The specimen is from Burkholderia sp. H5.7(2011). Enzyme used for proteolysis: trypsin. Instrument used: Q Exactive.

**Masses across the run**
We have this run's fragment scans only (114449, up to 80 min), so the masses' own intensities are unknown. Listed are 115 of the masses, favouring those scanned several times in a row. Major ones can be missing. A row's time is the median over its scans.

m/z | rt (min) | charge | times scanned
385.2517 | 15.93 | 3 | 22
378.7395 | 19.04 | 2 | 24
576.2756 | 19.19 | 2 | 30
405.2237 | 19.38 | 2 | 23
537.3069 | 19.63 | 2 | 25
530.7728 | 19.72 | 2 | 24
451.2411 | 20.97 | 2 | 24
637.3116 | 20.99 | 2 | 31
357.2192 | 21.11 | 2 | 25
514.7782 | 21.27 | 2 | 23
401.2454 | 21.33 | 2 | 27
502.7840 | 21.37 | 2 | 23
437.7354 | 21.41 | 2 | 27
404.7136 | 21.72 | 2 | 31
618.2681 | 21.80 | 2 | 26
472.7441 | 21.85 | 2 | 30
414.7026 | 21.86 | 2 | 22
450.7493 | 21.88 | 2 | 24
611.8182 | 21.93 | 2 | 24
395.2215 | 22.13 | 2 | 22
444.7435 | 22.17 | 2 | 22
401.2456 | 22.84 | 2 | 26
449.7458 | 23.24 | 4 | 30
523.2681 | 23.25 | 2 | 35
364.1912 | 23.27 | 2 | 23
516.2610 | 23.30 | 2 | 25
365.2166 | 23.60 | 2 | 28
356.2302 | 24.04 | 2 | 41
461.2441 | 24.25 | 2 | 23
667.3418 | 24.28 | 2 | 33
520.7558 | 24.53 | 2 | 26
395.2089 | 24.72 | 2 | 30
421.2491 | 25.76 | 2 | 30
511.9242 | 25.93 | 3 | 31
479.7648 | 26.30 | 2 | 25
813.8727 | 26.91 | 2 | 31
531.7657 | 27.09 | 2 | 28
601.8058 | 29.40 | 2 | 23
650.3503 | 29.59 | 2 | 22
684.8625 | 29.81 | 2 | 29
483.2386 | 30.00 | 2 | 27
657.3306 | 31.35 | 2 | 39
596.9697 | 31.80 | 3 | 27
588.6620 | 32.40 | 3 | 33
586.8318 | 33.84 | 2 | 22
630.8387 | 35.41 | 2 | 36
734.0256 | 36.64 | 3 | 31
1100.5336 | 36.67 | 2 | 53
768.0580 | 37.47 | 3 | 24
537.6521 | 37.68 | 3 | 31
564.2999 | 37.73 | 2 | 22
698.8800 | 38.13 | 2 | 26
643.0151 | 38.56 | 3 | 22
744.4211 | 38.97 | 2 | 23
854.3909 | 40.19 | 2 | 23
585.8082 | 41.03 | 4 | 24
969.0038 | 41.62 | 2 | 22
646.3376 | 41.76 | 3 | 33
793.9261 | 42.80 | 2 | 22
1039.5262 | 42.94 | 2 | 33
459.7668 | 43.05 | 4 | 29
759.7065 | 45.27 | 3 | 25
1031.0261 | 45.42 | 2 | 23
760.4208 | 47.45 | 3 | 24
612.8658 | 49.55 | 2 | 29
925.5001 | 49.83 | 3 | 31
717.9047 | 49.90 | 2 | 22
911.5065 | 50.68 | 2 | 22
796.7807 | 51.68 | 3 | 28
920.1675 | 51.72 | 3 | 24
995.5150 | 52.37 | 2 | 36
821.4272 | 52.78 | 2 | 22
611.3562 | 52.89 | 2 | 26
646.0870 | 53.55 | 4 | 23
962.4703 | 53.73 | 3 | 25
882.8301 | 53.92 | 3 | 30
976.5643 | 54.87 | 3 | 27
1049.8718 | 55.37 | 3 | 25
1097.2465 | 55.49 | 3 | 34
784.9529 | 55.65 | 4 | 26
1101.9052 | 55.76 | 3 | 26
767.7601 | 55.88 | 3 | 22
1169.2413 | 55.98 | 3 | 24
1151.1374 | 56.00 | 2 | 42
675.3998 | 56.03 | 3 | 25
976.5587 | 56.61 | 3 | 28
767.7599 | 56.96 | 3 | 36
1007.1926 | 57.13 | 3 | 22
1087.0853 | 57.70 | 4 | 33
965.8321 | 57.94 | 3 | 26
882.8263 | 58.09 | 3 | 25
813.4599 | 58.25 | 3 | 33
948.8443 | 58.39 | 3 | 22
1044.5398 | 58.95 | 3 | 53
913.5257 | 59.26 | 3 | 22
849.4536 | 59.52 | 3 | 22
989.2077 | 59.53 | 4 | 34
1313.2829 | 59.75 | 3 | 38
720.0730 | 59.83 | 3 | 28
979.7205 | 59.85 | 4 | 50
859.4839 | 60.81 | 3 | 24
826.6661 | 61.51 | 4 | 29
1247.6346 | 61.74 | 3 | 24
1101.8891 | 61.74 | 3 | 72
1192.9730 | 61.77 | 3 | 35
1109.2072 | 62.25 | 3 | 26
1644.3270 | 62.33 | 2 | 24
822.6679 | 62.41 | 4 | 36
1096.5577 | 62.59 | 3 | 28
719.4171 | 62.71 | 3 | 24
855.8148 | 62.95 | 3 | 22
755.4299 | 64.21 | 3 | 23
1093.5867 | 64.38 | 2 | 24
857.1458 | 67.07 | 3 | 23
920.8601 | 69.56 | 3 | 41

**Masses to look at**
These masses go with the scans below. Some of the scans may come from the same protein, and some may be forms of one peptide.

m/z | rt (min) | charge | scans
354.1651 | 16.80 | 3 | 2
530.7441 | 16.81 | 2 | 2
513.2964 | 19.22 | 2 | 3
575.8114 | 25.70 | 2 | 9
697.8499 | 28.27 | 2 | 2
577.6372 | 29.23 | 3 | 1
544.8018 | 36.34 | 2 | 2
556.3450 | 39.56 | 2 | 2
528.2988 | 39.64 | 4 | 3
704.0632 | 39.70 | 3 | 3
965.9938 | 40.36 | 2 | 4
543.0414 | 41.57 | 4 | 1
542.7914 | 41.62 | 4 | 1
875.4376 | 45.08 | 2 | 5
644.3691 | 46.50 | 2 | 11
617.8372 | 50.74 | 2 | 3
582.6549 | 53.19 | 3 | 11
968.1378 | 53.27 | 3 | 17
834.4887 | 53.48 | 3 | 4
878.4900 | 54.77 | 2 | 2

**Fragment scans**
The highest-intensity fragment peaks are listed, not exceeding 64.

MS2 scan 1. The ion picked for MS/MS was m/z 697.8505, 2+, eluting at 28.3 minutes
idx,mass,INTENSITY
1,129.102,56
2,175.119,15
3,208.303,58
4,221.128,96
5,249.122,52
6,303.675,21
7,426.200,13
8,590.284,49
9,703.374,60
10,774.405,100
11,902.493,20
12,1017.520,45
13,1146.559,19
Matched peaks: 175.119 is y1, 221.128 is a2, 249.122 is b2, 590.284 is y5, 703.374 is y6, 774.405 is y7, 902.493 is y8, 1017.520 is y9, 1146.559 is y10
First choice: TFEDKALSAQER (99%)
Protein: DNA mismatch repair protein MutS (mutS, A0ABM6NPS4, Burkholderia cepacia)

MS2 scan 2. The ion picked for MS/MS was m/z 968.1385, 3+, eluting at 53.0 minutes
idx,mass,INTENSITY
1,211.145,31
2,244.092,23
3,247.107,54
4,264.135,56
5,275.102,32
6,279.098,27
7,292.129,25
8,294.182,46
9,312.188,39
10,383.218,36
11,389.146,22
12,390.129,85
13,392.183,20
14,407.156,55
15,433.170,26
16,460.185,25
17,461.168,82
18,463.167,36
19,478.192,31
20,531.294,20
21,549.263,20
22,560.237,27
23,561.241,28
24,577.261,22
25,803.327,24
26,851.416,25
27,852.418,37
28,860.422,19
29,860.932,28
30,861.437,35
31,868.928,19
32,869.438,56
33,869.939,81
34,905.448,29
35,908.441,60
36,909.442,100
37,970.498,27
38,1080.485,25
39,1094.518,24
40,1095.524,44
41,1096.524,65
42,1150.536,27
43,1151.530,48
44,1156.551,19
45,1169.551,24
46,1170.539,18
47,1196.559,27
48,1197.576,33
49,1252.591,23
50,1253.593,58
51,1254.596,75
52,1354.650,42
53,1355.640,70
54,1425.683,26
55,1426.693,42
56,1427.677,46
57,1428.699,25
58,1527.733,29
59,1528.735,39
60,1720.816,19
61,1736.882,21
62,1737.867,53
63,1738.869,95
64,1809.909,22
Matched peaks: 1094.518 is y10, 1095.524 is b11, 1252.591 is y12, 1737.867 is b17, 1738.869 is b17 isotope
First choice: VDAALAPPAEC(cam)LDLLTSAIAPEPAAM(ox)VR plus an aluminium ion in place of three protons (+23.958 Da), site not determined (20%); else DPLM(ox)AGDGHAGIDTMIAAVQERFPAFR (10%); else none of these (70%)
Protein: DNA mismatch repair protein MutS (mutS, A0ABM6NPS4, Burkholderia cepacia), if the peptide is right

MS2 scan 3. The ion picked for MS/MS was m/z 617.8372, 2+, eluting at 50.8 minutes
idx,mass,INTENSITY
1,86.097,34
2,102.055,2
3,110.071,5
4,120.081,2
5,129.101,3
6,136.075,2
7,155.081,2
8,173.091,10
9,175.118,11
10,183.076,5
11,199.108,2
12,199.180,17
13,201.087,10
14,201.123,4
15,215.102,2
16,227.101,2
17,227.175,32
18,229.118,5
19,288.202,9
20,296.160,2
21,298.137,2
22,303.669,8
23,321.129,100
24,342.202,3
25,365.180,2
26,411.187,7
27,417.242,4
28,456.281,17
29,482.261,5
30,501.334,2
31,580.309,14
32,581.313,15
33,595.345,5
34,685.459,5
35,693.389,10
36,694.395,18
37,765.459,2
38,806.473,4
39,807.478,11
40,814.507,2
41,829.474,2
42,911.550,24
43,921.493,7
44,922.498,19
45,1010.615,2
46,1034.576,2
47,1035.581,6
Matched peaks: 86.097 is imm L/I, 102.055 is a1, 136.075 is imm Y, 173.091 is a2, 175.118 is y1, 183.076 is b2-18, 201.087 is b2, 288.202 is y2, 296.160 is b3-18, 342.202 is internal-LDL, 411.187 is b4-18, 417.242 is y3, 580.309 is y4, 693.389 is y5, 806.473 is y6, 921.493 is y7, 1034.576 is y8
First choice: EALDLLYELR (99%)
Protein: DNA mismatch repair protein MutS (mutS, A0ABM6NPS4, Burkholderia cepacia)

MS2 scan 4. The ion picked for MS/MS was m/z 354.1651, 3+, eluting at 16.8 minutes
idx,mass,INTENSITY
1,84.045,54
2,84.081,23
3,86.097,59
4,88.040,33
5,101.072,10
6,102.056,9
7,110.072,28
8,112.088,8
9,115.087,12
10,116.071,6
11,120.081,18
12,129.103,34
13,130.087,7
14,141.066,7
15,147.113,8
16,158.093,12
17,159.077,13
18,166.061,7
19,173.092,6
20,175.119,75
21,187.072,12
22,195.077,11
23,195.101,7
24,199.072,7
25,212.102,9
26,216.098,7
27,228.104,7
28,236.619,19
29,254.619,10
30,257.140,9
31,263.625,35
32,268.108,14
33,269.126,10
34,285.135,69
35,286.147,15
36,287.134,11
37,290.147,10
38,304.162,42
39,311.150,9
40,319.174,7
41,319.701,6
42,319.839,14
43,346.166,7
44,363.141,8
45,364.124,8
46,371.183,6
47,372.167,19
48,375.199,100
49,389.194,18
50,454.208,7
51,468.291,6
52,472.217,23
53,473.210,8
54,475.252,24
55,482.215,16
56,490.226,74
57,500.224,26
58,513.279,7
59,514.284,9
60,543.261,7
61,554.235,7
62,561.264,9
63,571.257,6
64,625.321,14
Matched peaks: 84.045 is imm E-18, 88.040 is imm D, 101.072 is imm Q, 102.056 is imm E, 110.072 is imm H, 112.088 is imm R-17, 120.081 is imm F, 158.093 is y1-17, 159.077 is internal-AD-28, 175.119 is y1, 187.072 is internal-AD, 216.098 is internal-SQ, 257.140 is a2, 285.135 is b2, 287.134 is y2-17, 304.162 is y2, 372.167 is b3, 375.199 is y3, 472.217 is y4-18, 482.215 is b4-18, 490.226 is y4, 500.224 is b4, 554.235 is b5-17, 561.264 is y5, 571.257 is b5
First choice: FHSQADAER (99%)
Protein: Tyrosine--tRNA ligase (tyrS, A0AA88Z4A7, Burkholderia cepacia)

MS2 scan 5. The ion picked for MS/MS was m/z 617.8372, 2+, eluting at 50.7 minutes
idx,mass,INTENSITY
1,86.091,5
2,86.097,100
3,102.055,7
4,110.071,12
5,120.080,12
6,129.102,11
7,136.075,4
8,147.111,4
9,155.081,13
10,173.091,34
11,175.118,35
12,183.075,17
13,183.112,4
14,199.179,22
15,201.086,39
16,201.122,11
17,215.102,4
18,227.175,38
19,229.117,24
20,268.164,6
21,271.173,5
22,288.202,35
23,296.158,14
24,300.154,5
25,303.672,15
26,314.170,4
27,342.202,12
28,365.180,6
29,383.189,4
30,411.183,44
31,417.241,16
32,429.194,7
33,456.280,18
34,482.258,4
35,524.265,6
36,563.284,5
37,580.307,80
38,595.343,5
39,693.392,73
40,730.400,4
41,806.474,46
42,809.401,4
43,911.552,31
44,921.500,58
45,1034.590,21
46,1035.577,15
The same precursor as scan 3 and at about the same time. The peaks in common include scan 3's y1, y2, y3, y4, y5, y6, y7 and y8.
Matched peaks: 86.097 is imm L/I, 102.055 is a1, 136.075 is imm Y, 173.091 is a2, 175.118 is y1, 183.075 is b2-18, 199.179 is internal-LL-28, 201.086 is b2, 201.122 is internal-LD-28, 227.175 is internal-LL, 229.117 is internal-LD, 271.173 is y2-17, 288.202 is y2, 296.158 is b3-18, 300.154 is internal-ALD, 314.170 is b3, 342.202 is internal-LDL, 411.183 is b4-18, 417.241 is y3, 429.194 is b4, 524.265 is b5-18, 563.284 is y4-17, 580.307 is y4, 693.392 is y5, 806.474 is y6, 921.500 is y7, 1034.590 is y8
First choice: EALDLLYELR (99%)
Protein: DNA mismatch repair protein MutS (mutS, A0ABM6NPS4, Burkholderia cepacia)

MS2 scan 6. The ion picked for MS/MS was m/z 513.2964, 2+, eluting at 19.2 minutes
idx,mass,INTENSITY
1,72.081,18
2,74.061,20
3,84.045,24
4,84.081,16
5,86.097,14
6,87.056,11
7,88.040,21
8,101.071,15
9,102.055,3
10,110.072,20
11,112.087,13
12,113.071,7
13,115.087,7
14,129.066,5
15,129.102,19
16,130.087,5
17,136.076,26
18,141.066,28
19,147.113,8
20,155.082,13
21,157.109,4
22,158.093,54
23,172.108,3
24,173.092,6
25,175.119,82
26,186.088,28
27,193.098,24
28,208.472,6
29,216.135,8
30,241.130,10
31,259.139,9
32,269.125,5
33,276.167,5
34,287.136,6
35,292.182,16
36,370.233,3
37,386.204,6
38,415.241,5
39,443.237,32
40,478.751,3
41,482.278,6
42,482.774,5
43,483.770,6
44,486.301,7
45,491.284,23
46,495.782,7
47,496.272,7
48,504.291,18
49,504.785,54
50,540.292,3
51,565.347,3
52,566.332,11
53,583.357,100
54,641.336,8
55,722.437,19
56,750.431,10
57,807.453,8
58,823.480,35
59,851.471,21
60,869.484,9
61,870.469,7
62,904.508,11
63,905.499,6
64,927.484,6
Matched peaks: 74.061 is imm T, 86.097 is imm L/I, 87.056 is a1, 112.087 is imm R-17, 155.082 is internal-AT-18, 157.109 is y1-18, 158.093 is a2, 173.092 is internal-AT, 175.119 is y1, 186.088 is b2, 259.139 is a3, 269.125 is b3-18, 276.167 is y2, 287.136 is b3, 292.182 is y5^2+, 370.233 is y6^2+, 415.241 is a4, 443.237 is b4, 486.301 is y4, 504.291 is parent-18^2+, 504.785 is parent-17^2+, 540.292 is b5, 565.347 is y5-18, 566.332 is y5-17, 583.357 is y5, 722.437 is y6-17, 750.431 is b7, 823.480 is y7-17, 851.471 is b8
First choice: NATRPPLTR (99%)
Protein: Tyrosine--tRNA ligase (tyrS, A0AA88Z4A7, Burkholderia cepacia)

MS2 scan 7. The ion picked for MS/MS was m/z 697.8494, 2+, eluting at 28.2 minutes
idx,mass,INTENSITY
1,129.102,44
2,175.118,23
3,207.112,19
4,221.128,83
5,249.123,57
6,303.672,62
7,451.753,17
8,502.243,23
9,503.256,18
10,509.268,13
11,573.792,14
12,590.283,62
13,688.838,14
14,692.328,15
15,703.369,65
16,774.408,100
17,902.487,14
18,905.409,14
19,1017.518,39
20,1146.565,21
Same precursor as scan 1 and at about the same time. Recurring here: that scan's b2, y1, y5, y6, y7, y9 and y10.
Matched peaks: 175.118 is y1, 221.128 is a2, 249.123 is b2, 451.753 is y8^2+, 503.256 is y4, 509.268 is y9^2+, 573.792 is y10^2+, 590.283 is y5, 688.838 is parent-18^2+, 692.328 is b6, 703.369 is y6, 774.408 is y7, 1017.518 is y9, 1146.565 is y10
First choice: TFEDKALSAQER (99%)
Protein: DNA mismatch repair protein MutS (mutS, A0ABM6NPS4, Burkholderia cepacia)

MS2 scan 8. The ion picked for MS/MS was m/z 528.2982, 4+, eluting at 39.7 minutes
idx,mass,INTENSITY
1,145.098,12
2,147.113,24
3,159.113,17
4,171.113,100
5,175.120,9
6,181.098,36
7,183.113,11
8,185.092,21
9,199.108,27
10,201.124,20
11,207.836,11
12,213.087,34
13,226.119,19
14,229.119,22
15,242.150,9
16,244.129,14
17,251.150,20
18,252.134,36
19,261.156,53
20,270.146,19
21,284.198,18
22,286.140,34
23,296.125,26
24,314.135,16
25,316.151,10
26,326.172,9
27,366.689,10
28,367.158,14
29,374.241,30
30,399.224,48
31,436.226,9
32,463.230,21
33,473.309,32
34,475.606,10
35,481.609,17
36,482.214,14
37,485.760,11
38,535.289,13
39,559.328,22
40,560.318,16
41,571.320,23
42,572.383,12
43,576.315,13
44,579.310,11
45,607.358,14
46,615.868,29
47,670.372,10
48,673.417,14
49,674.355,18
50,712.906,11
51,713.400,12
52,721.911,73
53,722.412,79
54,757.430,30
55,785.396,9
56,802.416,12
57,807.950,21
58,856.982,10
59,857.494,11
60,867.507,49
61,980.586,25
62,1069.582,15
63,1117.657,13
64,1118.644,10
Matched peaks: 147.113 is y1, 171.113 is b2, 181.098 is internal-PT-18, 183.113 is internal-TV-18, 185.092 is internal-DP-28, 199.108 is internal-PT, 201.124 is internal-TV, 213.087 is internal-DP, 229.119 is internal-LD, 244.129 is y2-17, 251.150 is internal-IH, 252.134 is internal-PTA-18, 261.156 is y2, 270.146 is internal-PTA, 284.198 is b3, 286.140 is internal-GLD, 296.125 is internal-DPT-18, 314.135 is internal-DPT, 326.172 is internal-LDP, 374.241 is y3, 399.224 is b4, 463.230 is internal-PDIH, 473.309 is y4, 481.609 is y13^3+, 559.328 is y10^2+, 571.320 is y16^3+, 572.383 is y5, 576.315 is internal-PDIHI, 579.310 is b6-18, 607.358 is y11-17^2+, 615.868 is y11^2+, 712.906 is y13-18^2+, 713.400 is y13-17^2+, 721.911 is y13^2+, 722.412 is y13^2+ isotope, 757.430 is y14^2+, 807.950 is y15^2+, 867.507 is y8, 980.586 is y9, 1117.657 is y10
First choice: LGLDPTAPDIHIGHTVVLNK (99%)
Protein: Tyrosine--tRNA ligase (tyrS, A0AA88Z4A7, Burkholderia cepacia)

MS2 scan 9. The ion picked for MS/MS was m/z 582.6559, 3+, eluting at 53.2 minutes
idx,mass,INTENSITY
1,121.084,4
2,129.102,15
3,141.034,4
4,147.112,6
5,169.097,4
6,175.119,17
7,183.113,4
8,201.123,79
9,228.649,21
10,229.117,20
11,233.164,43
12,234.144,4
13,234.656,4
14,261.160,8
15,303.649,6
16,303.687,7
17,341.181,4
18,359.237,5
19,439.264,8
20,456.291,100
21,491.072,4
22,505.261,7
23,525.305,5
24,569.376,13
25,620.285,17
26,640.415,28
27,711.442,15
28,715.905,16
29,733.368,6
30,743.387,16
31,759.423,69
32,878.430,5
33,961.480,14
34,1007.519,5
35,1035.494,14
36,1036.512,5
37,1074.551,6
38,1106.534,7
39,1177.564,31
Matched peaks: 169.097 is internal-PA, 175.119 is y1, 201.123 is a2, 228.649 is y4^2+, 229.117 is b2, 359.237 is y3, 439.264 is y4-17, 456.291 is y4, 569.376 is y5, 640.415 is y6, 711.442 is y7, 715.905 is y13^2+, 759.423 is y14^2+, 1035.494 is b9, 1106.534 is b10, 1177.564 is b11
First choice: DLSSLRDTFAALPALR (99%)
Protein: DNA mismatch repair protein MutS (mutS, A0ABM6NPS4, Burkholderia cepacia)
Looks chimeric with: FLPDKAIDLIDEAASK, 3+, precursor 582.65. Ions: 147.112 is y1, 234.144 is y2, 261.160 is b2, 505.261 is y5, 620.285 is y6, 733.368 is y7, 961.480 is y9

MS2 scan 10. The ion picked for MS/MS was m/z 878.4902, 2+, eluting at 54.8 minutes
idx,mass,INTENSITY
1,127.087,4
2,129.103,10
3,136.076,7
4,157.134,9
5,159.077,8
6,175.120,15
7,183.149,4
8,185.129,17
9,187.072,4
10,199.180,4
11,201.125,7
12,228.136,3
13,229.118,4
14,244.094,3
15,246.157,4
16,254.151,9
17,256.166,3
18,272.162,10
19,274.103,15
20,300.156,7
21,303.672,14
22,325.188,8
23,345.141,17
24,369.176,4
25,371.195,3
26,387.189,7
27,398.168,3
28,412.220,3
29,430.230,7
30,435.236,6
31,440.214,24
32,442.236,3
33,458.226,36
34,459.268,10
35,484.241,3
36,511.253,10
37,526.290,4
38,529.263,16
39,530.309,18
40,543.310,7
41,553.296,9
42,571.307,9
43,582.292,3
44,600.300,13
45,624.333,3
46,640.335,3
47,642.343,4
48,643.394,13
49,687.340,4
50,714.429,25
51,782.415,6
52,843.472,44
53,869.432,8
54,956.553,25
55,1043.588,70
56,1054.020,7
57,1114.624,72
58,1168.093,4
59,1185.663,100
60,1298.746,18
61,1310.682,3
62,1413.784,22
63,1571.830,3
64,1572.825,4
Matched peaks: 157.134 is a2, 159.077 is internal-AS, 175.120 is y1, 185.129 is b2, 187.072 is internal-AD, 201.125 is internal-SL, 229.118 is internal-DI, 246.157 is y2, 254.151 is b3-18, 256.166 is internal-IAA, 272.162 is b3, 274.103 is internal-SAD, 300.156 is internal-ADI, 325.188 is b4-18, 345.141 is internal-ASAD, 371.195 is internal-ADIA, 387.189 is internal-SADI, 430.230 is a5, 440.214 is b5-18, 458.226 is b5, 459.268 is y4, 530.309 is y5, 553.296 is b6-18, 571.307 is b6, 624.333 is b7-18, 642.343 is b7, 643.394 is y6, 714.429 is y7, 843.472 is y8, 956.553 is y9, 1043.588 is y10, 1114.624 is y11, 1185.663 is y12, 1298.746 is y13, 1413.784 is y14
First choice: IASADIAASLEALANVAR (99%)
Protein: Bacterial regulatory, arsR family protein (DM43_2907, A0AA88Z9M1, Burkholderia cepacia)

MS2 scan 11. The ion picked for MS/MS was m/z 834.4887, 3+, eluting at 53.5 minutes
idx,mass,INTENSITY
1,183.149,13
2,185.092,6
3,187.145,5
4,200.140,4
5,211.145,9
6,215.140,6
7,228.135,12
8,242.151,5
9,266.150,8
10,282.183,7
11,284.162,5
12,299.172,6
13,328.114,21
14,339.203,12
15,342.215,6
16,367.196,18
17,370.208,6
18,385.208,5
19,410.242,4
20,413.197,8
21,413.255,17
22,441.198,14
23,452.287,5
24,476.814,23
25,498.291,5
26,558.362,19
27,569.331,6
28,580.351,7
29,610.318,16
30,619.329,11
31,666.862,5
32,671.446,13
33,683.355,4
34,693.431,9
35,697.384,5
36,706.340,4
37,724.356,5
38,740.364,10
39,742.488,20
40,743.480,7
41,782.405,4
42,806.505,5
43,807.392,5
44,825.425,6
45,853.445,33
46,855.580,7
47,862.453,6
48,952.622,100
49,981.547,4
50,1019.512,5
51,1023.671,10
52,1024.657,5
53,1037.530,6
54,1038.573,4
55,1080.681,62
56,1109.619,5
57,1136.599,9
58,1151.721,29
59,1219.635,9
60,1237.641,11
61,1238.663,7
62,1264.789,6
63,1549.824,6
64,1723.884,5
Matched peaks: 183.149 is internal-IP-28, 185.092 is internal-PS, 187.145 is y3^2+, 200.140 is b2, 211.145 is internal-IP, 215.140 is internal-TL, 242.151 is internal-QL, 266.150 is internal-PSV-18, 282.183 is internal-APL, 284.162 is internal-PSV, 299.172 is internal-IGQ, 328.114 is internal-PDD, 339.203 is internal-GAPL, 342.215 is internal-KGGV, 370.208 is internal-AIGQ, 385.208 is internal-PSVT, 413.255 is b5, 441.198 is internal-PDDI, 452.287 is internal-PLAIG, 476.814 is y9^2+, 498.291 is internal-PSVTL, 558.362 is y5, 569.331 is internal-PSVTLA, 580.351 is internal-PLAIGQ, 610.318 is b13-18^2+, 619.329 is b13^2+, 666.862 is b14-18^2+, 671.446 is y6, 740.364 is b8, 742.488 is y7, 853.445 is b9, 855.580 is y8, 952.622 is y9, 1019.512 is b11-18, 1023.671 is y10, 1037.530 is b11, 1080.681 is y11, 1136.599 is b12, 1151.721 is y12, 1219.635 is b13-18, 1237.641 is b13, 1264.789 is y13, 1549.824 is b17
First choice: AKGGVPDDIPSVTLAGAPLAIGQLLK (99%)
Protein: Tyrosine--tRNA ligase (tyrS, A0AA88Z4A7, Burkholderia cepacia)

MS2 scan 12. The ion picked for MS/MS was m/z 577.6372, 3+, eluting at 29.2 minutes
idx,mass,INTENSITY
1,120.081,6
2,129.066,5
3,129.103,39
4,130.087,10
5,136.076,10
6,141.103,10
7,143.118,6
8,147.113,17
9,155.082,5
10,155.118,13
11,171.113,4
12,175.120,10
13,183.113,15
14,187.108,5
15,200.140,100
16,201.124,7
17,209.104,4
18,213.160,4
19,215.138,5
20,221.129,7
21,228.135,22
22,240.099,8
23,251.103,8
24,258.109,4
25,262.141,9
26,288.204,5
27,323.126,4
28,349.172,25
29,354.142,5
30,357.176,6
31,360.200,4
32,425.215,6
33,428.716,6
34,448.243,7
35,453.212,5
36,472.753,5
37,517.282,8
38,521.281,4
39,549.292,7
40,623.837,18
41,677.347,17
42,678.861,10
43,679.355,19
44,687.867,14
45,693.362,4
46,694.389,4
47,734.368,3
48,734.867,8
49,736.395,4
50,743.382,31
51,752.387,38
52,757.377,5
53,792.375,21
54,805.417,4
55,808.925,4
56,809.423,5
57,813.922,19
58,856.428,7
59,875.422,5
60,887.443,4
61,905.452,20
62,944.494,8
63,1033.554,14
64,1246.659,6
Matched peaks: 129.066 is internal-GA, 129.103 is y1-18, 130.087 is y1-17, 147.113 is y1, 183.113 is internal-TV-18, 187.108 is internal-VS, 200.140 is a2, 201.124 is internal-TV, 228.135 is b2, 240.099 is internal-EQ-18, 258.109 is internal-EQ, 262.141 is y2, 349.172 is y3, 357.176 is b3, 448.243 is y4, 517.282 is y10^2+, 549.292 is y5, 623.837 is y13^2+, 677.347 is y7, 678.861 is y14-18^2+, 679.355 is y14-17^2+, 687.867 is y14^2+, 743.382 is y15-18^2+, 752.387 is y15^2+, 792.375 is y8, 808.925 is y16^2+, 809.423 is b8-17, 887.443 is y9-18, 905.452 is y9, 1033.554 is y10, 1246.659 is y13
First choice: NIEQGGVKIDGATVSDK (99%)
Protein: Tyrosine--tRNA ligase (tyrS, A0AA88Z4A7, Burkholderia cepacia)

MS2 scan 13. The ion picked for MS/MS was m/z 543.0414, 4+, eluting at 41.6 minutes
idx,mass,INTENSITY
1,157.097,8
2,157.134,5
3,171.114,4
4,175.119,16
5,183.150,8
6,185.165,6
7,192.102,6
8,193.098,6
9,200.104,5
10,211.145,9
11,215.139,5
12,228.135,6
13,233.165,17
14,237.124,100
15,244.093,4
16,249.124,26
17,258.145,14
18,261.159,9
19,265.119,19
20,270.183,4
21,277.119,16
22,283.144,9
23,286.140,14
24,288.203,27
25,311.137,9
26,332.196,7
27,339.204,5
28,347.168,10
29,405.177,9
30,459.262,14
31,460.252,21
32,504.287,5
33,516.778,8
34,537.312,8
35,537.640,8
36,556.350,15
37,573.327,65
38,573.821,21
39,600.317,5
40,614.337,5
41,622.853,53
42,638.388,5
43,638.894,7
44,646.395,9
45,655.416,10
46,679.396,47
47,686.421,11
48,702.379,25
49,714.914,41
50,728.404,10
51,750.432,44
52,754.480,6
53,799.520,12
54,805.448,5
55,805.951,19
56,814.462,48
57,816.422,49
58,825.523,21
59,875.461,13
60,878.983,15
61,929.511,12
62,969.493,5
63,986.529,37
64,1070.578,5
Matched peaks: 175.119 is y1, 200.104 is internal-QA, 237.124 is a2, 249.124 is internal-FE-28, 265.119 is b2, 277.119 is internal-FE, 283.144 is internal-YF-28, 288.203 is y2, 311.137 is internal-YF, 405.177 is internal-FEQ, 459.262 is y7^2+, 516.778 is y8^2+, 614.337 is y10-17^2+, 622.853 is y10^2+, 646.395 is y5, 679.396 is y11^2+, 714.914 is y12^2+, 750.432 is y13^2+, 805.951 is y14-17^2+, 814.462 is y14^2+, 878.983 is y15^2+
First choice: TYFEQAALVLDRDKTEIR isolated at M+1 (99%)
Protein: Tyrosine--tRNA ligase (tyrS, A0AA88Z4A7, Burkholderia cepacia)

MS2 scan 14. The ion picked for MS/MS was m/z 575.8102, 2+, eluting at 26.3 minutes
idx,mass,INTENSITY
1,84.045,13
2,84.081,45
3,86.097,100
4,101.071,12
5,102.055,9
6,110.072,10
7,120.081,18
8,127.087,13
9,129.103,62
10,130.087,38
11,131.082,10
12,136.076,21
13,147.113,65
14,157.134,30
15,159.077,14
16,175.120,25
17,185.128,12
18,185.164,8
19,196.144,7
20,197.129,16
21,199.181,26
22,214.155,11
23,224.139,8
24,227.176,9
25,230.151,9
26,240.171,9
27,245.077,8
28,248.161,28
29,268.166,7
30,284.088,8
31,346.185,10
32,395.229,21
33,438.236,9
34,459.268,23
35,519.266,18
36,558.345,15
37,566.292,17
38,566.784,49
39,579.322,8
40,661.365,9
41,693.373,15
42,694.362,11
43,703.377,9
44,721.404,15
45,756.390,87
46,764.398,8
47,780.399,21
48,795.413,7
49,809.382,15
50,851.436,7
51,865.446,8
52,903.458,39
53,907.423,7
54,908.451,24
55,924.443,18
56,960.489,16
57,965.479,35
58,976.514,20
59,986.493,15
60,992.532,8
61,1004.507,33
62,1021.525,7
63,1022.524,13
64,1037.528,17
Matched peaks: 84.045 is imm E-18, 84.081 is imm K-17, 86.097 is imm L/I, 102.055 is imm E, 120.081 is imm F, 129.103 is y1-18, 130.087 is y1-17, 147.113 is y1, 199.181 is a2, 227.176 is b2, 230.151 is y2-18, 245.077 is internal-ED, 248.161 is y2, 395.229 is y3, 519.266 is y8^2+, 756.390 is b6, 903.458 is b7, 907.423 is y7-17, 924.443 is y7, 976.514 is a8, 986.493 is b8-18, 1004.507 is b8, 1037.528 is y8
First choice: ILEREDFTK (99%)
Protein: Tyrosine--tRNA ligase (tyrS, A0AA88Z4A7, Burkholderia cepacia)
Looks chimeric with: ALGGASGGYVAAR, 2+, precursor 575.31. Ions: 175.120 is y1, 185.128 is b2, 579.322 is y5, 693.373 is y7, 780.399 is y8, 851.436 is y9, 965.479 is y11

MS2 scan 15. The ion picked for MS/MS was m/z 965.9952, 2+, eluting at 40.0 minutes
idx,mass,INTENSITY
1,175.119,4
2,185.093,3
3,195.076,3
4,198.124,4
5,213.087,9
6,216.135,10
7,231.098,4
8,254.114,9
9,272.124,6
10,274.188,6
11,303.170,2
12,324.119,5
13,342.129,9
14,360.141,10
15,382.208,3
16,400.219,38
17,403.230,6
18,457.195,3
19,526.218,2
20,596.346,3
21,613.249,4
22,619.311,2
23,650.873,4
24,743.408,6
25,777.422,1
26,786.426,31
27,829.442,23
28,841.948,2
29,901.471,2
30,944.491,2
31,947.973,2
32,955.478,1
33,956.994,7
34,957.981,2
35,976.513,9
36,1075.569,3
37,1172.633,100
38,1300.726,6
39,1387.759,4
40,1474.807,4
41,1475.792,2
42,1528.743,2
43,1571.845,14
Matched peaks: 175.119 is y1, 185.093 is internal-PS, 198.124 is internal-SK-18, 213.087 is b2-18, 216.135 is internal-SK, 231.098 is b2, 254.114 is internal-PSS-18, 272.124 is internal-PSS, 274.188 is y2, 342.129 is b3-18, 360.141 is b3, 400.219 is internal-PSSK, 403.230 is y3, 457.195 is b4, 526.218 is b5-18, 613.249 is b6-18, 619.311 is y5, 650.873 is y11^2+, 777.422 is y14-18^2+, 786.426 is y14^2+, 829.442 is y7, 841.948 is y15-18^2+, 901.471 is y16^2+, 955.478 is b9, 956.994 is parent-18^2+, 976.513 is y8, 1172.633 is y10, 1300.726 is y11, 1387.759 is y12, 1528.743 is b14, 1571.845 is y14
First choice: (ac)-STEPSSKPVFPITDEVR (99%)
Protein: Tyrosine--tRNA ligase (tyrS, A0AA88Z4A7, Burkholderia cepacia)

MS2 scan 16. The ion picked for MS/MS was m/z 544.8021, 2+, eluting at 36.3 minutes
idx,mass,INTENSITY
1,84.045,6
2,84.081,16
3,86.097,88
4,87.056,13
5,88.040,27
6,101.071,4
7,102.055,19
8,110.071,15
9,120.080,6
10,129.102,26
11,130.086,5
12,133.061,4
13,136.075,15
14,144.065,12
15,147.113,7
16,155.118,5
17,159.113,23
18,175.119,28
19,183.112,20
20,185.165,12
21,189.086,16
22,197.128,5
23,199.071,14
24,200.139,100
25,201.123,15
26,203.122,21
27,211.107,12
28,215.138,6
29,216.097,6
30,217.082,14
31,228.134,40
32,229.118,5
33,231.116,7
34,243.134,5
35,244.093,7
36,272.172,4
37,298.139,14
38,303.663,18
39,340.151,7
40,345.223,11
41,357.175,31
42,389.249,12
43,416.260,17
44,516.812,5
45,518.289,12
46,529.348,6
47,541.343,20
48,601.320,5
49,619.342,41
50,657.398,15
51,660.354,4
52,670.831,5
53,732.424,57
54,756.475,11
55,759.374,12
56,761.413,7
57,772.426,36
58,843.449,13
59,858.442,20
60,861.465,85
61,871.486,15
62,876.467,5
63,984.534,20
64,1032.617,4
Matched peaks: 84.045 is imm E-18, 86.097 is imm L/I, 87.056 is a1, 102.055 is imm E, 175.119 is y1, 197.128 is internal-LT-18, 200.139 is a2, 211.107 is b2-17, 215.138 is internal-LT, 228.134 is b2, 243.134 is internal-LE, 340.151 is b3-17, 357.175 is b3, 389.249 is y3, 518.289 is y4, 619.342 is y5, 732.424 is y6, 843.449 is y7-18, 861.465 is y7
First choice: NLELTETLR (99%)
Protein: DNA mismatch repair protein MutS (mutS, A0ABM6NPS4, Burkholderia cepacia)

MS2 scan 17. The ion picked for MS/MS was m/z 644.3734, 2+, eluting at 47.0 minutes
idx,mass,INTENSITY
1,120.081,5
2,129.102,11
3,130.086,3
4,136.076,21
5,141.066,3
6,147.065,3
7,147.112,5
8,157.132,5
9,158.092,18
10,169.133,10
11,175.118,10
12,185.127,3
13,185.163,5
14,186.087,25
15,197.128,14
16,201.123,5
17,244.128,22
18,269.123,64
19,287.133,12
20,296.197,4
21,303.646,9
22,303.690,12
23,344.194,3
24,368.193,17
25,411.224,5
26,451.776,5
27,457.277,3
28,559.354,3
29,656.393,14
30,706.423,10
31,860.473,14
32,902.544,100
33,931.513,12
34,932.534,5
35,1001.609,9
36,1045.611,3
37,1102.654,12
Matched peaks: 120.081 is imm F, 157.132 is internal-LA-28, 158.092 is a2, 169.133 is internal-VP-28, 175.118 is y1, 185.127 is internal-LA, 186.087 is b2, 197.128 is internal-VP, 201.123 is internal-TV, 269.123 is b3-18, 287.133 is b3, 296.197 is internal-VPV, 344.194 is internal-PVF, 368.193 is b4-18, 451.776 is y8^2+, 457.277 is internal-PVFL, 559.354 is y5, 706.423 is y6, 902.544 is y8, 1001.609 is y9, 1102.654 is y10
First choice: NATVPVFLLASR (99%)
Protein: Arginine decarboxylase (DPR02_09455, A0AAQ0JM13, Burkholderia cepacia)

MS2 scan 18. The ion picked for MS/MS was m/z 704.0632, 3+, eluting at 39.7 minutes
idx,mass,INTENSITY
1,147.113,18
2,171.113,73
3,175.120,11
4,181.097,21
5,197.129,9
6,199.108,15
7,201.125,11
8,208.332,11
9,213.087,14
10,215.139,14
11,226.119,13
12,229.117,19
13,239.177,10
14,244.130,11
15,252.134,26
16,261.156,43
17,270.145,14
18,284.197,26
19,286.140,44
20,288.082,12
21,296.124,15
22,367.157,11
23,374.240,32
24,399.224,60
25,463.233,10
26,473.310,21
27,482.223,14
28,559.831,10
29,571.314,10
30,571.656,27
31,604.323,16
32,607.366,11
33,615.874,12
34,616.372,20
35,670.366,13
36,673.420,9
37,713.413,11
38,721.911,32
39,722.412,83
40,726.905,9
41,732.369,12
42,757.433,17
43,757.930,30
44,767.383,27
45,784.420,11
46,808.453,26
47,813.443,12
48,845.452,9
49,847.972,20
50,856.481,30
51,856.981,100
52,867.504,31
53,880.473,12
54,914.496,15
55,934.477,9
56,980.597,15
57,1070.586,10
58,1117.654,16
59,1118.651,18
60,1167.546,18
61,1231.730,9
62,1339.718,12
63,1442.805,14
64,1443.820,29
Same neutral mass as scan 8, at another charge and at about the same time. The peaks in common include scan 8's y3, y4, y8, y9, y10, y11^2+, y13^2+ and y14^2+.
Matched peaks: 147.113 is y1, 171.113 is b2, 244.130 is y2-17, 252.134 is internal-PTA-18, 261.156 is y2, 270.145 is internal-PTA, 284.197 is b3, 286.140 is internal-GLD, 374.240 is y3, 399.224 is b4, 463.233 is internal-PDIH, 473.310 is y4, 482.223 is internal-PTAPD, 607.366 is y11-17^2+, 615.874 is y11^2+, 673.420 is y6, 721.911 is y13^2+, 757.433 is y14^2+, 757.930 is y14^2+ isotope, 847.972 is y16-17^2+, 856.481 is y16^2+, 867.504 is y8, 980.597 is y9, 1117.654 is y10, 1118.651 is y10 isotope, 1442.805 is y13
First choice: LGLDPTAPDIHIGHTVVLNK (99%)
Protein: Tyrosine--tRNA ligase (tyrS, A0AA88Z4A7, Burkholderia cepacia)

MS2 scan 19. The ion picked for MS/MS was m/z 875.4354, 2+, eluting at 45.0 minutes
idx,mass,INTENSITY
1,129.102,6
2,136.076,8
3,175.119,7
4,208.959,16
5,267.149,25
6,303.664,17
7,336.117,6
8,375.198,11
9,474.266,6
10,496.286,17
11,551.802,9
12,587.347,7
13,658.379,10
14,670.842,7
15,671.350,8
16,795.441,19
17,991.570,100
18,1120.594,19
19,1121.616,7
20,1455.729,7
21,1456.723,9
Matched peaks: 136.076 is imm Y, 175.119 is y1, 267.149 is a2, 336.117 is internal-DGY, 375.198 is y3, 474.266 is y4, 496.286 is y9^2+, 551.802 is y10-18^2+, 587.347 is y5, 658.379 is y6, 670.842 is y12^2+, 795.441 is y7, 991.570 is y9, 1120.594 is y10, 1455.729 is y13, 1456.723 is y13 isotope
First choice: FFDGYEPVHALVAER (99%)
Protein: GNAT family acetyltransferase (WK53_13120, A0AAW3N7J5, Burkholderia ubonensis)

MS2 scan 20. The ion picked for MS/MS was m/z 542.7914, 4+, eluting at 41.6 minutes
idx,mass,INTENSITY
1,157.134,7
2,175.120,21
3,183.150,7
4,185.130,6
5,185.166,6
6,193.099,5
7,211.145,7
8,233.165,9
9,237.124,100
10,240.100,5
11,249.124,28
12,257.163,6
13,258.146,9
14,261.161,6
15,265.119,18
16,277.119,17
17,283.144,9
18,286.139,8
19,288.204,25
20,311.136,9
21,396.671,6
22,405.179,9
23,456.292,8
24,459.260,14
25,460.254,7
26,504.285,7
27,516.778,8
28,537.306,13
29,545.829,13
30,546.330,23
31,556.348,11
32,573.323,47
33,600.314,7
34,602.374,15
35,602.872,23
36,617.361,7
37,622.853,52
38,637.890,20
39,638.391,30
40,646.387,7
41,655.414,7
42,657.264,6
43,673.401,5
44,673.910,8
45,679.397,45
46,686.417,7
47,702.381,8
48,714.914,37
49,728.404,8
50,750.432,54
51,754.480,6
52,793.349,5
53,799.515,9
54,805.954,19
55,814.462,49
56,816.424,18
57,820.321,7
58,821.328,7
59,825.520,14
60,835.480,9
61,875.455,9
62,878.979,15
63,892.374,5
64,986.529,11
Matched peaks: 157.134 is internal-AL-28, 175.120 is y1, 185.130 is internal-AL, 237.124 is a2, 249.124 is internal-FE-28, 265.119 is b2, 277.119 is internal-FE, 288.204 is y2, 405.179 is internal-FEQ, 459.260 is y7^2+, 516.778 is y8^2+, 573.323 is y9^2+, 622.853 is y10^2+, 646.387 is y5, 679.397 is y11^2+, 714.914 is y12^2+, 750.432 is y13^2+, 793.349 is b7-18, 805.954 is y14-17^2+, 814.462 is y14^2+, 878.979 is y15^2+
First choice: TYFEQAALVLDRDKTEIR (99%)
Protein: Tyrosine--tRNA ligase (tyrS, A0AA88Z4A7, Burkholderia cepacia)
Looks chimeric with: VGLNELLRGD, 2+, precursor 543.30. Ions: 460.254 is y4, 702.381 is y6, 816.424 is y7, 986.529 is y9

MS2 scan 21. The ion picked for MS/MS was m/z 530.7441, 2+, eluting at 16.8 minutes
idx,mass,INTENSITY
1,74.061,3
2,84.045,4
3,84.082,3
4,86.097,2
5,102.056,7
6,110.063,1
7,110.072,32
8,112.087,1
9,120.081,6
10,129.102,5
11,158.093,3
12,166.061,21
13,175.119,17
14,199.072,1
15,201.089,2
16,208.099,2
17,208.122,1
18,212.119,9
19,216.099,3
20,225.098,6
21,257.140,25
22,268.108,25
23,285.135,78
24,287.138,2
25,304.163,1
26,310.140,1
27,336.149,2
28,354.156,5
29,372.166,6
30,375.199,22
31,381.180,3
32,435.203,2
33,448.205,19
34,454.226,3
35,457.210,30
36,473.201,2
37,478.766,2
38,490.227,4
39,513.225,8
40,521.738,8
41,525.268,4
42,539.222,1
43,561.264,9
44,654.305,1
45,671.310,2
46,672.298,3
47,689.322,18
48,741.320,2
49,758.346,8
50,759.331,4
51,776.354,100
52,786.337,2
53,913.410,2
Same neutral mass as scan 4, in a different charge state and at about the same time. Shared peaks include scan 4's b2, b3, y1, y2, y3, y4 and y5.
Matched peaks: 84.045 is imm E-18, 102.056 is imm E, 110.072 is imm H, 112.087 is imm R-17, 120.081 is imm F, 158.093 is y1-17, 175.119 is y1, 201.089 is internal-AE, 216.099 is internal-SQ, 225.098 is internal-HS, 257.140 is a2, 285.135 is b2, 287.138 is y2-17, 304.163 is y2, 354.156 is b3-18, 372.166 is b3, 375.199 is y3, 448.205 is y8-18^2+, 457.210 is y8^2+, 473.201 is y4-17, 490.227 is y4, 521.738 is parent-18^2+, 561.264 is y5, 671.310 is y6-18, 672.298 is y6-17, 689.322 is y6, 758.346 is y7-18, 759.331 is y7-17, 776.354 is y7, 913.410 is y8
First choice: FHSQADAER (99%)
Protein: Tyrosine--tRNA ligase (tyrS, A0AA88Z4A7, Burkholderia cepacia)

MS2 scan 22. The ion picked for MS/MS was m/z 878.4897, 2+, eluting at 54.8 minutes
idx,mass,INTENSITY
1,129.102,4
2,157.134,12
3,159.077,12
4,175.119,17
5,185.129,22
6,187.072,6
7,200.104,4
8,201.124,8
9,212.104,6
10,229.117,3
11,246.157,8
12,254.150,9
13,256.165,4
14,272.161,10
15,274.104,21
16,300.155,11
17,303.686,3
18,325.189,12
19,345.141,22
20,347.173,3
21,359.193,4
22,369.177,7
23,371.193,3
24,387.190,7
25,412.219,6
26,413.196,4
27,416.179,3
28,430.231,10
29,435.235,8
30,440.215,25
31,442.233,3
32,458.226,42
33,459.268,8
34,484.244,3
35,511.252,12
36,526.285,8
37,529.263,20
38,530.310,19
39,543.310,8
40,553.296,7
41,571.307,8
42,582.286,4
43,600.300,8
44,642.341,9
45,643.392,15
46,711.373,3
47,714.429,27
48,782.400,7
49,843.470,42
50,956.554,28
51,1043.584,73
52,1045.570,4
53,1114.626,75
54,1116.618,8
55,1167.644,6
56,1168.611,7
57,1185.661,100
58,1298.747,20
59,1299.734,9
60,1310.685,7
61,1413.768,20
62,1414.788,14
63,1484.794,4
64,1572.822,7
The same precursor as scan 10 and at about the same time. The peaks in common include scan 10's y7, y8, y9, y10, y11, y12, y13 and y14.
Matched peaks: 157.134 is a2, 159.077 is internal-AS, 175.119 is y1, 185.129 is b2, 187.072 is internal-AD, 201.124 is internal-SL, 229.117 is internal-DI, 246.157 is y2, 254.150 is b3-18, 256.165 is internal-IAA, 272.161 is b3, 274.104 is internal-SAD, 300.155 is internal-ADI, 325.189 is b4-18, 345.141 is internal-ASAD, 371.193 is internal-ADIA, 387.190 is internal-SADI, 430.231 is a5, 440.215 is b5-18, 458.226 is b5, 459.268 is y4, 530.310 is y5, 553.296 is b6-18, 571.307 is b6, 642.341 is b7, 643.392 is y6, 714.429 is y7, 782.400 is b9-18, 843.470 is y8, 956.554 is y9, 1043.584 is y10, 1114.626 is y11, 1167.644 is y12-18, 1185.661 is y12, 1298.747 is y13, 1413.768 is y14, 1484.794 is y15
First choice: IASADIAASLEALANVAR (99%)
Protein: Bacterial regulatory, arsR family protein (DM43_2907, A0AA88Z9M1, Burkholderia cepacia)

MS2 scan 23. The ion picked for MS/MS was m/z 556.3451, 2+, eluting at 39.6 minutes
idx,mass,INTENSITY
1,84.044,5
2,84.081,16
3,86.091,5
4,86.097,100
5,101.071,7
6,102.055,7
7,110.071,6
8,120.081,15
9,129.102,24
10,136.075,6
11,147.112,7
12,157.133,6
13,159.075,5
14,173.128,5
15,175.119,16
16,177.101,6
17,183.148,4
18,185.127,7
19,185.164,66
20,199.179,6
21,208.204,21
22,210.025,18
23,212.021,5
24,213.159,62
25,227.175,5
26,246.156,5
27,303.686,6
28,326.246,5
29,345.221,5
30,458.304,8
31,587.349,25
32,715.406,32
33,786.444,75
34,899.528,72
Matched peaks: 84.044 is imm E-18, 86.097 is imm L/I, 101.071 is imm Q, 102.055 is imm E, 157.133 is internal-LA-28, 175.119 is y1, 185.127 is internal-LA, 185.164 is a2, 199.179 is internal-LL-28, 213.159 is b2, 227.175 is internal-LL, 246.156 is y2, 326.246 is b3, 345.221 is y3, 458.304 is y4, 587.349 is y5, 715.406 is y6, 786.444 is y7, 899.528 is y8
First choice: VLLAQEIVAR (99%)
Protein: Tyrosine--tRNA ligase (tyrS, A0AA88Z4A7, Burkholderia cepacia)

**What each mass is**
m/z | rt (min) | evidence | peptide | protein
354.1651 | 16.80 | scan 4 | FHSQADAER | tyrS
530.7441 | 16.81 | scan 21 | FHSQADAER | tyrS
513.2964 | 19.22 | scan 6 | NATRPPLTR | tyrS
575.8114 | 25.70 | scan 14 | ILEREDFTK | tyrS
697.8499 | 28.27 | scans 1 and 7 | TFEDKALSAQER | mutS
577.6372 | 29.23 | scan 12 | NIEQGGVKIDGATVSDK | tyrS
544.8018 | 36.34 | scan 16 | NLELTETLR | mutS
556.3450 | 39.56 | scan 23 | VLLAQEIVAR | tyrS
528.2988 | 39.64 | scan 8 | LGLDPTAPDIHIGHTVVLNK | tyrS
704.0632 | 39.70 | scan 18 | LGLDPTAPDIHIGHTVVLNK | tyrS
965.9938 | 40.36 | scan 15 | (ac)-STEPSSKPVFPITDEVR | tyrS
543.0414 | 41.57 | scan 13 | TYFEQAALVLDRDKTEIR isolated at M+1 | tyrS
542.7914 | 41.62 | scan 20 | TYFEQAALVLDRDKTEIR | tyrS
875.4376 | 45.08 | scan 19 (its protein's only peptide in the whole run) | FFDGYEPVHALVAER | GNAT family acetyltransferase (A0AAW3N7J5) (rests on one peptide)
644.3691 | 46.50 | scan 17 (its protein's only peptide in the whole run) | NATVPVFLLASR | Arginine decarboxylase (A0AAQ0JM13) (rests on one peptide)
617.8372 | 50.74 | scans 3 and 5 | EALDLLYELR | mutS
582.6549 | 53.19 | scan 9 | DLSSLRDTFAALPALR | mutS
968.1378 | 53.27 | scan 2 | VDAALAPPAEC(cam)LDLLTSAIAPEPAAM(ox)VR + an aluminium ion in place of three protons (+23.958 Da) (site open) (only a guess) | mutS, if the peptide is right
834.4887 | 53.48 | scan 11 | AKGGVPDDIPSVTLAGAPLAIGQLLK | tyrS
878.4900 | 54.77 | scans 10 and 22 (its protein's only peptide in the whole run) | IASADIAASLEALANVAR | Bacterial regulatory, arsR family protein (A0AA88Z9M1) (rests on one peptide)

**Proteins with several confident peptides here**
- Scans 1, 3, 5, 7, 9 and 16: 4 peptides of DNA mismatch repair protein MutS (mutS, A0ABM6NPS4, Burkholderia cepacia). These scans cover residues 293-301, 386-401, 532-543 and 875-884 of its 896 residues. Scan 2 may belong here too.
- Scans 4, 6, 8, 11, 12, 13, 14, 15, 18, 20, 21 and 23: 9 peptides of Tyrosine--tRNA ligase (tyrS, A0AA88Z4A7, Burkholderia cepacia). These scans cover residues 2-18, 55-74, 103-111, 120-137, 163-171, 306-324, 333-358 and 372-388 of its 413 residues.